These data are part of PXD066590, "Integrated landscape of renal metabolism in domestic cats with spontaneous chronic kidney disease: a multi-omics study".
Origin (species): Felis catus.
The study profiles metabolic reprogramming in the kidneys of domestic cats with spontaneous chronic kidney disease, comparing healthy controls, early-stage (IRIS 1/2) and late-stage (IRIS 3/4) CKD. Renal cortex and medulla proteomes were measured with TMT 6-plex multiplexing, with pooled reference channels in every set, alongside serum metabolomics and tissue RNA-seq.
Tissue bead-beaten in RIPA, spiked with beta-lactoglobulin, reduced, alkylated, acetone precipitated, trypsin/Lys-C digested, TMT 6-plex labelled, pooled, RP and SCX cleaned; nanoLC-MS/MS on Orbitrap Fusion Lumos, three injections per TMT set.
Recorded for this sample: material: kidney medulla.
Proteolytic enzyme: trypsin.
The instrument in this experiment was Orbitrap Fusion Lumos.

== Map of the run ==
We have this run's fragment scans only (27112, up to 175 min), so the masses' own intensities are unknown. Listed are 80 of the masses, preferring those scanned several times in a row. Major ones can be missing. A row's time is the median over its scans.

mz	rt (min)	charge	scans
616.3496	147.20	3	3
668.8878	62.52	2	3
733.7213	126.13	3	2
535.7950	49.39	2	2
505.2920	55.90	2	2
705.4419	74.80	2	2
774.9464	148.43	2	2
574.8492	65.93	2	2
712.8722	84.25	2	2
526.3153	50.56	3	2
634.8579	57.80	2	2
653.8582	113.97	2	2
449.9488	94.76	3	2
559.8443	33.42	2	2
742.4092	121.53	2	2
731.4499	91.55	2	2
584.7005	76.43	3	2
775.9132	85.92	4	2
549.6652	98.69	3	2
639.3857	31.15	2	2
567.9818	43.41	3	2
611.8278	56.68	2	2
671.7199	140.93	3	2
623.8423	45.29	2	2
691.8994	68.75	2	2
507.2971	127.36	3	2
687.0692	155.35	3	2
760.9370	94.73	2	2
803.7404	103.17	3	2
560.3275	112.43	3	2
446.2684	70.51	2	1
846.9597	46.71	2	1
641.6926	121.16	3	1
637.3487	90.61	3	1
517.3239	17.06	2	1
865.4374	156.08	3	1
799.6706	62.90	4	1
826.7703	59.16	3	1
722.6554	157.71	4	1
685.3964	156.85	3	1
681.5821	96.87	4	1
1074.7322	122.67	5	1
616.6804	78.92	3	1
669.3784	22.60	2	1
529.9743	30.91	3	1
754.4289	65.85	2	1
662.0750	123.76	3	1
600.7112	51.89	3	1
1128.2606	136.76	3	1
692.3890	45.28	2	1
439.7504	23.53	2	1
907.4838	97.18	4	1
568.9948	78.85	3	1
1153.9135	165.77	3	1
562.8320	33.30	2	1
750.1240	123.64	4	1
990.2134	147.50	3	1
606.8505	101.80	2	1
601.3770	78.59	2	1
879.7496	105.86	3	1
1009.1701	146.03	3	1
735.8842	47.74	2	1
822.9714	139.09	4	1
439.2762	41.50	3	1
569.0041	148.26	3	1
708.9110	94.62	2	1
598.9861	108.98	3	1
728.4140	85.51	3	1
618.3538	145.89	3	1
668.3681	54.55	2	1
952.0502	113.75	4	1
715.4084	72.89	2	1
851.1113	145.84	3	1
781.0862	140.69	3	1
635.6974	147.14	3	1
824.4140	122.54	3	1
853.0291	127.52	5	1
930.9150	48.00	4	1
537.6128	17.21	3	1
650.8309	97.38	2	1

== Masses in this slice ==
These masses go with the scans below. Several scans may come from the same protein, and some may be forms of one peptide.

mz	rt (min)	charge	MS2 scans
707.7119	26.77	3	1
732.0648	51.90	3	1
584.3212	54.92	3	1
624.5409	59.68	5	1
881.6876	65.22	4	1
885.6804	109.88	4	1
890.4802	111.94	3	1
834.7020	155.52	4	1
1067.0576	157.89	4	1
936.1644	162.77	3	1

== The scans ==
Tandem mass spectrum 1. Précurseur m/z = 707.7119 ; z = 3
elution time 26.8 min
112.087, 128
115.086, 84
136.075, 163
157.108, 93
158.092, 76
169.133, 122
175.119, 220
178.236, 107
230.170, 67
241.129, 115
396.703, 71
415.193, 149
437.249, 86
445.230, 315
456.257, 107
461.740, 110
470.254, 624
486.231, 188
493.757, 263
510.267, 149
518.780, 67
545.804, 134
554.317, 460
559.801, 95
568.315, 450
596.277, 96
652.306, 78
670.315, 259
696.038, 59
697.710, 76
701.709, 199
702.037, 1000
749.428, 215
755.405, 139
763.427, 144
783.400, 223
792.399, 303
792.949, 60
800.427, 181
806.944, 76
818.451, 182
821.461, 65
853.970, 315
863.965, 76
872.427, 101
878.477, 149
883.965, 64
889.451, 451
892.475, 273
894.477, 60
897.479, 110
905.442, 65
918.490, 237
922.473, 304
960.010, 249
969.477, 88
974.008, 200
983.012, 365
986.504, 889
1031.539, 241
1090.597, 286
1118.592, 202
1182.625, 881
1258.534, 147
Peak labels: 175.12 (y1), 596.28 (y6), 792.40 (y8), 396.70 (y8++), 889.45 (y9), 445.23 (y9++), 986.50 (y10), 493.76 (y10++), 1182.63 (y12), 818.45 (y16++), 853.97 (y17++), 918.49 (y18++), 983.01 (y19++), 415.19 (b3), 486.23 (b4), 670.32 (b6), 783.40 (b7), 470.25 (b8++), 518.78 (b9++), 568.32 (b10++), 763.43 (b14++), 806.94 (b15++), 863.97 (b17++), 892.48 (b18++), 974.01 (b19++), 157.11 (y1-H2O), 158.09 (y1-NH3), 872.43 (y9-NH3), 969.48 (y10-NH3), 652.31 (b6-H2O), 922.47 (b8-NH3), 461.74 (b8-NH3++), 510.27 (b9-NH3++), 1118.59 (b10-NH3), 559.80 (b10-NH3++), 883.97 (b18-NH3++), 755.41 (a7), 701.71 (precursor-H2O+++), 702.04 (precursor-NH3+++), 112.09 (R-NH3 immonium), 136.08 (Y immonium)
Interpretation: REEAPSLRPVPPPVSGGGYR
Certainty: 0.99
Runners-up: nothing close
Source protein: Fibrinogen beta chain (FGB, A0ABI7Z0Z5)

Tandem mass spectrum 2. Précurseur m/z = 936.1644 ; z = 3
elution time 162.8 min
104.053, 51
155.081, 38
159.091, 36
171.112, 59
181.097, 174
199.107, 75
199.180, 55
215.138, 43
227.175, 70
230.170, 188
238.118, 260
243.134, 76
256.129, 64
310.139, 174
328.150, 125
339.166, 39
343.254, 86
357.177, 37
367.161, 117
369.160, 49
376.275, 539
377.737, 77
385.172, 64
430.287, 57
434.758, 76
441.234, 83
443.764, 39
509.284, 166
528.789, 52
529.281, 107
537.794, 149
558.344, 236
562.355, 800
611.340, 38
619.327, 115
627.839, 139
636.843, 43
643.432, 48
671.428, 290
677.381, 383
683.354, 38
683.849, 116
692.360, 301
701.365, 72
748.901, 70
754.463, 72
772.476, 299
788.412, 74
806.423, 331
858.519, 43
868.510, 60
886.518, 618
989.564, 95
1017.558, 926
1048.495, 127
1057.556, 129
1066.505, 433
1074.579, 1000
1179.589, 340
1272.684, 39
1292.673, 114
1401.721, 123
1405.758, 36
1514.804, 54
Peak labels: 376.28 (y1), 562.36 (y2), 677.38 (y3), 806.42 (y4), 1066.51 (y6), 1179.59 (y7), 1292.67 (y8), 1405.76 (y9), 343.25 (b1), 430.29 (b2), 558.34 (b3), 671.43 (b4), 772.48 (b5), 886.52 (b6), 1017.56 (b7), 1074.58 (b8), 1272.68 (b10), 1401.72 (b11), 1514.80 (b12), 788.41 (y4-H2O), 1048.50 (y6-H2O), 754.46 (b5-H2O), 868.51 (b6-H2O), 1057.56 (b8-NH3), 643.43 (a4), 858.52 (a6), 989.56 (a7), 155.08 (internal-GP), 171.11 (internal-PT-CO), 181.10 (internal-PT-H2O), 199.11 (internal-PT), 199.18 (internal-LL-CO), 215.14 (internal-LT), 227.18 (internal-LL), 238.12 (internal-GPT-H2O), 243.13 (internal-EL), 256.13 (internal-GPT), 310.14 (internal-PTE-H2O), 328.15 (internal-PTE), 385.17 (internal-GPTE), 441.23 (internal-PTEL), 104.05 (M immonium), 159.09 (W immonium), 230.17 (cleaved tag)
Interpretation: (+229.16)-ISQLTNMGPTELLIEMEDWK(+229.16)
Certainty: 0.99
Runners-up: nothing close
Source protein: Fibrinogen beta chain (FGB, A0ABI7Z0Z5)

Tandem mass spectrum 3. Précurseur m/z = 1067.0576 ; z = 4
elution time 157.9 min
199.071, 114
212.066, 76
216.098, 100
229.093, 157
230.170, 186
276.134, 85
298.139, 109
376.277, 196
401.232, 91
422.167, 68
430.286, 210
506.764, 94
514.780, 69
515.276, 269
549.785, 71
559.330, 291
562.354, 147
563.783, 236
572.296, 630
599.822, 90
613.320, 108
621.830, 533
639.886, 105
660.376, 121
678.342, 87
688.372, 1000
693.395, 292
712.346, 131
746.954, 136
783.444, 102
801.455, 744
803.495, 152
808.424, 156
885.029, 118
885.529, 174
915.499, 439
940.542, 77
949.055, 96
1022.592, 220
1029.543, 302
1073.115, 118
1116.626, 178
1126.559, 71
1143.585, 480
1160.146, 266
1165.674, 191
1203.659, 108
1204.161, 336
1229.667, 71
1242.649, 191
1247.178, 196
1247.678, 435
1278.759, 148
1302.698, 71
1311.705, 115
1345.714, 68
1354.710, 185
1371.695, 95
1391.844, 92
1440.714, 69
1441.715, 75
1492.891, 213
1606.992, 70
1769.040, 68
Peak labels: 376.28 (y1), 562.35 (y2), 693.40 (y3), 808.42 (y4), 1165.67 (y5), 1278.76 (y6), 639.89 (y6++), 1391.84 (y7), 1492.89 (y8), 746.95 (y8++), 803.50 (y9++), 1769.04 (y10), 885.03 (y10++), 949.06 (y11++), 1022.59 (y12++), 1073.12 (y13++), 1116.63 (y14++), 1160.15 (y15++), 1203.66 (y16++), 1247.18 (y17++), 1354.71 (y19++), 430.29 (b2), 559.33 (b3), 688.37 (b4), 801.46 (b5), 915.50 (b6), 1029.54 (b7), 1143.59 (b8), 1242.65 (b9), 1371.70 (b10), 940.54 (y11-NH3++), 1302.70 (y18-NH3++), 1345.71 (y19-H2O++), 783.44 (b5-H2O), 1126.56 (b8-NH3), 1440.71 (b11-H2O), 1441.72 (b11-NH3), 660.38 (a4), 216.10 (internal-SQ), 229.09 (internal-NN), 276.13 (internal-FQ), 230.17 (cleaved tag), 885.53 (y10++ 13C), 1247.68 (y17++ 13C)
Interpretation: (+229.16)-SIEELNNNVESVSQSSSSTFQYITLLK(+229.16)DMWK(+229.16)
Certainty: 0.99
Runners-up: nothing close
Source protein: Fibrinogen beta chain (FGB, A0ABI7Z0Z5)

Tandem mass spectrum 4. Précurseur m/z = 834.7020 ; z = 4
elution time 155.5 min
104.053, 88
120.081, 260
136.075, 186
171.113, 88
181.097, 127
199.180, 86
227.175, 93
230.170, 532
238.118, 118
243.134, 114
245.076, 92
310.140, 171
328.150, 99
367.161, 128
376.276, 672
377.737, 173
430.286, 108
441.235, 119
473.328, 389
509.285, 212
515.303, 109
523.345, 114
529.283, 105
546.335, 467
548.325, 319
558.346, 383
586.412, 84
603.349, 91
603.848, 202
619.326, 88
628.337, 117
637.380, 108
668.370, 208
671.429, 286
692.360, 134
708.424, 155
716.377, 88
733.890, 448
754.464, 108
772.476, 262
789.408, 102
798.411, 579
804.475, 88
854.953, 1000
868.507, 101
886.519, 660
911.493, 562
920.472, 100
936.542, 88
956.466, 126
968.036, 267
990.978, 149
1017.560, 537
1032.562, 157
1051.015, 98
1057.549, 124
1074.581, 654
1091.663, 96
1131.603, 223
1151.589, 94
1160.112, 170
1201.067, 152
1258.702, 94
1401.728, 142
Compared with scan 2, the neutral mass is about 529.31 Da heavier. Shared peaks include scan 2's b3, b4, b5, b6, b7, b8, b11 and y1. Moved by the same mass: scan 2's y2 to 1091.66 (y5 here).
Peak labels: 376.28 (y1), 548.33 (y3), 1091.66 (y5), 546.34 (y5++), 603.85 (y6++), 668.37 (y7++), 733.89 (y8++), 798.41 (y9++), 854.95 (y10++), 911.49 (y11++), 968.04 (y12++), 1032.56 (y13++), 1131.60 (y15++), 1160.11 (y16++), 430.29 (b2), 558.35 (b3), 671.43 (b4), 772.48 (b5), 886.52 (b6), 1017.56 (b7), 1074.58 (b8), 1401.73 (b11), 789.41 (y9-H2O++), 754.46 (b5-H2O), 868.51 (b6-H2O), 1057.55 (b8-NH3), 199.18 (internal-LL-CO), 227.18 (internal-LL), 243.13 (internal-EL), 245.08 (internal-ED), 310.14 (internal-PTE-H2O), 328.15 (internal-PTE), 441.24 (internal-PTEL), 104.05 (M immonium), 230.17 (cleaved tag)
Interpretation: (+229.16)-ISQLTNMGPTELLIEMEDWK(+229.16)GDK(+229.16)
Certainty: 0.99
Runners-up: nothing close
Source protein: Fibrinogen beta chain (FGB, A0ABI7Z0Z5)

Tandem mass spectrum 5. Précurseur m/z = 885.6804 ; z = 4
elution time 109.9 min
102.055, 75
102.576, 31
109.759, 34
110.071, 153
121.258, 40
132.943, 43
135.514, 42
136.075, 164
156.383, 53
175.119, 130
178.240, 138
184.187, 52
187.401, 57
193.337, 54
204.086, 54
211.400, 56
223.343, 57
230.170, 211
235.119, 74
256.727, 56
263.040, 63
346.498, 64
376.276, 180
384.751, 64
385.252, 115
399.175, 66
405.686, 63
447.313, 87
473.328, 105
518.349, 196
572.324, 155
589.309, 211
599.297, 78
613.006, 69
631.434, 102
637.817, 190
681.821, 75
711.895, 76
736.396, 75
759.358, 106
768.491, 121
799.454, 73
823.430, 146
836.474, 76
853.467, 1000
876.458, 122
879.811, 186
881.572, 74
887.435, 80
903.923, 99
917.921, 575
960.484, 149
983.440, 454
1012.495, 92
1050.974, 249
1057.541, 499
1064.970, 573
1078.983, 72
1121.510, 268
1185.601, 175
Peak labels: 175.12 (y1), 736.40 (y6), 823.43 (y7), 960.48 (y8), 1057.54 (y9), 1185.60 (y10), 637.82 (b8++), 759.36 (b11++), 917.92 (b14++), 983.44 (b15++), 1064.97 (b16++), 1121.51 (b17++), 235.12 (internal-PH), 102.06 (E immonium), 110.07 (H immonium), 136.08 (Y immonium), 230.17 (cleaved tag)
Interpretation: (+229.16)-EC(+57.02)EEIIRN(+0.98)GGETSEMYLIQPHSSITPYR
Certainty: 0.85
Runners-up: nothing close
Source protein: Fibrinogen beta chain (FGB, A0ABI7Z0Z5)

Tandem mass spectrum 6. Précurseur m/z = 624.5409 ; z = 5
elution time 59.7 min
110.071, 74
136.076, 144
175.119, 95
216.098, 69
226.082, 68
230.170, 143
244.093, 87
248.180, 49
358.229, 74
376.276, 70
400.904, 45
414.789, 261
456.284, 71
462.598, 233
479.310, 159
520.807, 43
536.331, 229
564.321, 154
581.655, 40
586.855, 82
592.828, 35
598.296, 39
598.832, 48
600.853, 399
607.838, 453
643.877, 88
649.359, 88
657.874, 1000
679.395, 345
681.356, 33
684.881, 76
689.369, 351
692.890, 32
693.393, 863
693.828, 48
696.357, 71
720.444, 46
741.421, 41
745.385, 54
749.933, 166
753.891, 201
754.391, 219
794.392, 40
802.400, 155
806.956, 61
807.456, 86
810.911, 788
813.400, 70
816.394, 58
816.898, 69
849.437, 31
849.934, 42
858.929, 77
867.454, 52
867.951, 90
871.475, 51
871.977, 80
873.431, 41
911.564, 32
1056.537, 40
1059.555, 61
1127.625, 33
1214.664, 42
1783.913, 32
Peak labels: 175.12 (y1), 911.56 (y5), 456.28 (y5++), 520.81 (y6++), 564.32 (y7++), 1214.66 (y8), 607.84 (y8++), 689.37 (y9++), 753.89 (y10++), 810.91 (y11++), 867.45 (y12++), 358.23 (b1), 414.79 (b3++), 479.31 (b4++), 536.33 (b5++), 600.85 (b6++), 657.87 (b7++), 693.39 (b8++), 749.93 (b9++), 806.96 (b10++), 871.48 (b11++), 598.83 (y8-H2O++), 802.40 (y11-NH3++), 649.36 (b7-NH3++), 684.88 (b8-NH3++), 741.42 (b9-NH3++), 216.10 (internal-EN-CO), 226.08 (internal-EN-H2O), 244.09 (internal-EN), 110.07 (H immonium), 136.08 (Y immonium), 230.17 (cleaved tag), 754.39 (y10++ 13C), 807.46 (b10++ 13C), 867.95 (y12++ 13C), 871.98 (b11++ 13C)
Interpretation: (+229.16)-QIK(+229.16)ENENAINEYSSELEK(+229.16)HR
Certainty: 0.99
Runners-up: nothing close
Source protein: Fibrinogen beta chain (FGB, A0ABI7Z0Z5)

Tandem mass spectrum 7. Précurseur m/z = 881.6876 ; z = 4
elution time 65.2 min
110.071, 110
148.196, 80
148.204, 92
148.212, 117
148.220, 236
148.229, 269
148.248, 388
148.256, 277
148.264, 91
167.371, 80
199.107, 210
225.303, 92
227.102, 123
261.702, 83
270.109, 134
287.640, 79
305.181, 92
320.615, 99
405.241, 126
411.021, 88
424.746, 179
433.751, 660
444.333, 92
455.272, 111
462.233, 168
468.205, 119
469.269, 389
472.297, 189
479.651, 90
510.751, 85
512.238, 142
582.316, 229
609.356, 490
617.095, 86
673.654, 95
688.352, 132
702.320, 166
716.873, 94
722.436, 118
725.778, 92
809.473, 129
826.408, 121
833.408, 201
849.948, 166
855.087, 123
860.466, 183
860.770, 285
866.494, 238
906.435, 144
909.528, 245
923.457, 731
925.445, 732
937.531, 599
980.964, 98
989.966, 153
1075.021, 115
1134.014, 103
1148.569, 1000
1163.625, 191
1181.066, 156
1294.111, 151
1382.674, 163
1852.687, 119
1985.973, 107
Peak labels: 826.41 (y7), 923.46 (y8), 462.23 (y8++), 1148.57 (y11), 1382.67 (y13), 833.41 (y16++), 925.45 (y18++), 989.97 (y19++), 1075.02 (y21++), 1181.07 (y23++), 1294.11 (y25++), 472.30 (b2), 609.36 (b3), 305.18 (b3++), 722.44 (b4), 809.47 (b5), 405.24 (b5++), 866.49 (b6), 433.75 (b6++), 937.53 (b7), 469.27 (b7++), 1163.63 (b9), 582.32 (b9++), 688.35 (b11++), 716.87 (b12++), 906.44 (y8-NH3), 980.96 (y19-H2O++), 424.75 (b6-H2O++), 199.11 (internal-PE-CO), 227.10 (internal-PE), 270.11 (internal-PDG), 468.21 (internal-PSGPE), 512.24 (internal-PDGLE), 110.07 (H immonium)
Interpretation: (+229.16)-LEHLSGAPEPDGLEPSGPEPHPGAPPPQEAER
Certainty: 0.99
Runners-up: nothing close
Source protein: Pyridoxal-dependent decarboxylase domain-containing protein 1 (PDXDC1, A0ABI7Y0Y9)

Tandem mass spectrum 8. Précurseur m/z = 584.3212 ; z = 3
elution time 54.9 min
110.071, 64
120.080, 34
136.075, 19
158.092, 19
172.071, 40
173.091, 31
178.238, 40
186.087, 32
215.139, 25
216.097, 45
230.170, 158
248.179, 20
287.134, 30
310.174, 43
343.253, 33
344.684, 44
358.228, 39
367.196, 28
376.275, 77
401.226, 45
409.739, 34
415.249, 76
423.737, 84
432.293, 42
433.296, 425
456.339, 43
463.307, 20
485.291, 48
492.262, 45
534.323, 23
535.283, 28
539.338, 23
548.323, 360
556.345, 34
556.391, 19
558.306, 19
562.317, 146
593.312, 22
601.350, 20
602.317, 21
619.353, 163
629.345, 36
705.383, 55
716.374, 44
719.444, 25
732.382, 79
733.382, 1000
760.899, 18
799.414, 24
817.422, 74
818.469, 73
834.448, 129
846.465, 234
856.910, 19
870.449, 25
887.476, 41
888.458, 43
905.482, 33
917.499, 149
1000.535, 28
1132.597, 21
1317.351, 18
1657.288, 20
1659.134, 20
Peak labels: 376.28 (y1), 433.30 (y2), 548.32 (y3), 619.35 (y4), 834.45 (y6), 905.48 (y7), 358.23 (b1), 415.25 (b2), 562.32 (b3), 733.38 (b5), 846.47 (b6), 917.50 (b7), 1132.60 (b9), 601.35 (y4-H2O), 716.37 (y5-NH3), 817.42 (y6-NH3), 887.48 (y7-H2O), 888.46 (y7-NH3), 602.32 (b4-NH3), 1000.54 (b8-H2O), 534.32 (a3), 705.38 (a5), 818.47 (a6), 158.09 (internal-NA-CO), 172.07 (internal-GN), 173.09 (internal-AT), 186.09 (internal-NA), 216.10 (internal-TN), 287.13 (internal-ATN), 120.08 (F immonium), 230.17 (cleaved tag)
Interpretation: (+229.16)-QGFGNIATNADGK(+229.16)
Certainty: 0.99
Runners-up: nothing close
Source protein: Fibrinogen beta chain (FGB, A0ABI7Z0Z5)

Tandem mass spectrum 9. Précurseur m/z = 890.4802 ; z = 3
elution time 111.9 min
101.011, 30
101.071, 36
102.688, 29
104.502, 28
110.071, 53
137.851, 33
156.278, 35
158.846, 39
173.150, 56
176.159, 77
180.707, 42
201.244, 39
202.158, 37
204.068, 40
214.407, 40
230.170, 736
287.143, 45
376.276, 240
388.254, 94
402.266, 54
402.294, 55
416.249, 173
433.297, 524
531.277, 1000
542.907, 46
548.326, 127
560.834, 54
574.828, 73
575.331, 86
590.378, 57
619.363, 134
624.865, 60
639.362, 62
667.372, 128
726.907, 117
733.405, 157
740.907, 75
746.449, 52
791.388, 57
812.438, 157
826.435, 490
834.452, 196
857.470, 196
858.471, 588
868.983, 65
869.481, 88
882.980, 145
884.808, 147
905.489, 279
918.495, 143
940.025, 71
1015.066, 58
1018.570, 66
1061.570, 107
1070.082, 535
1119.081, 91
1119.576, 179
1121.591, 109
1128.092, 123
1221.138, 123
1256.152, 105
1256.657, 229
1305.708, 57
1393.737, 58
Compared with scan 8, this peptide measures about 918.48 Da heavier. Recurring here: scan 8's y1, y2, y3, y4, y6 and y7.
Peak labels: 376.28 (y1), 433.30 (y2), 548.33 (y3), 619.36 (y4), 733.41 (y5), 834.45 (y6), 905.49 (y7), 1018.57 (y8), 1393.74 (y12), 940.03 (y14++), 1070.08 (y16++), 416.25 (b1), 531.28 (b2), 791.39 (b4), 574.83 (b5++), 667.37 (b7++), 740.91 (b8++), 826.44 (b10++), 882.98 (b11++), 918.50 (b12++), 1061.57 (b15++), 1119.08 (b16++), 388.25 (a1), 884.81 (precursor-NH3+++), 101.07 (Q immonium), 230.17 (cleaved tag), 575.33 (b5++ 13C), 1119.58 (b16++ 13C)
Interpretation: (+229.16)-WDPYK(+229.16)QGFGNIATNADGK(+229.16)
Certainty: 0.99
Runners-up: nothing close
Source protein: Fibrinogen beta chain (FGB, A0ABI7Z0Z5)

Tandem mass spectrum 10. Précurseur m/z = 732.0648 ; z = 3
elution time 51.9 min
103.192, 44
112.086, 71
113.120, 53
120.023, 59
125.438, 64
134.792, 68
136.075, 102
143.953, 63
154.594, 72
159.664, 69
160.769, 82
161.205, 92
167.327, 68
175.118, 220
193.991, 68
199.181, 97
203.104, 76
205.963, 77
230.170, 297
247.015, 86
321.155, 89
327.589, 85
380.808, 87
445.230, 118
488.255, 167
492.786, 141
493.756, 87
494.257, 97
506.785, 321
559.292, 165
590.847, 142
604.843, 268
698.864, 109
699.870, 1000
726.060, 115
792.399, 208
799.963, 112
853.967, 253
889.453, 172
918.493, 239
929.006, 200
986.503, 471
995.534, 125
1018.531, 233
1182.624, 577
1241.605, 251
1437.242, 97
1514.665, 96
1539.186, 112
Against scan 1, this peptide measures about 73.06 Da heavier. The peaks in common include scan 1's y8, y9, y9++, y10, y10++, y12, y17++ and y18++. Shifted by that mass, divided by the ion's charge: that scan's b3 to 488.26 (b2 here), b4 to 559.29 (b3 here), b8++ to 506.79 (b7++ here), b10++ to 604.84 (b9++ here), b14++ to 799.96 (b13++ here).
Peak labels: 175.12 (y1), 792.40 (y8), 889.45 (y9), 445.23 (y9++), 986.50 (y10), 493.76 (y10++), 1182.62 (y12), 853.97 (y17++), 918.49 (y18++), 488.26 (b2), 559.29 (b3), 506.79 (b7++), 604.84 (b9++), 799.96 (b13++), 929.01 (b17++), 321.16 (y2-NH3), 995.53 (b7-NH3), 726.06 (precursor-H2O+++), 112.09 (R-NH3 immonium), 136.08 (Y immonium), 230.17 (cleaved tag), 494.26 (y10++ 13C)
Interpretation: (+229.16)-EEAPSLRPVPPPVSGGGYR
Certainty: 0.99
Runners-up: nothing close
Source protein: Fibrinogen beta chain (FGB, A0ABI7Z0Z5)

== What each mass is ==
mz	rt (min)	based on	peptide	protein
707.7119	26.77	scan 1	REEAPSLRPVPPPVSGGGYR	FGB
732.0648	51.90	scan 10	(+229.16)-EEAPSLRPVPPPVSGGGYR	FGB
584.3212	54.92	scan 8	(+229.16)-QGFGNIATNADGK(+229.16)	FGB
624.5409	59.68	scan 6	(+229.16)-QIK(+229.16)ENENAINEYSSELEK(+229.16)HR	FGB
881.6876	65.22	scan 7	(+229.16)-LEHLSGAPEPDGLEPSGPEPHPGAPPPQEAER	PDXDC1
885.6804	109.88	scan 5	(+229.16)-EC(+57.02)EEIIRN(+0.98)GGETSEMYLIQPHSSITPYR	FGB
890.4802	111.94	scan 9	(+229.16)-WDPYK(+229.16)QGFGNIATNADGK(+229.16)	FGB
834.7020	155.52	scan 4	(+229.16)-ISQLTNMGPTELLIEMEDWK(+229.16)GDK(+229.16)	FGB
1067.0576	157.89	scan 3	(+229.16)-SIEELNNNVESVSQSSSSTFQYITLLK(+229.16)DMWK(+229.16)	FGB
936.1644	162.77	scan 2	(+229.16)-ISQLTNMGPTELLIEMEDWK(+229.16)	FGB

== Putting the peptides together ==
- Scans 1, 2, 3, 4, 5, 6, 8, 9 and 10: 9 peptides of Fibrinogen beta chain (FGB, A0ABI7Z0Z5). These scans cover residues 93-112, 166-196, 201-220, 280-307, 336-353 and 369-391 of its 531 residues.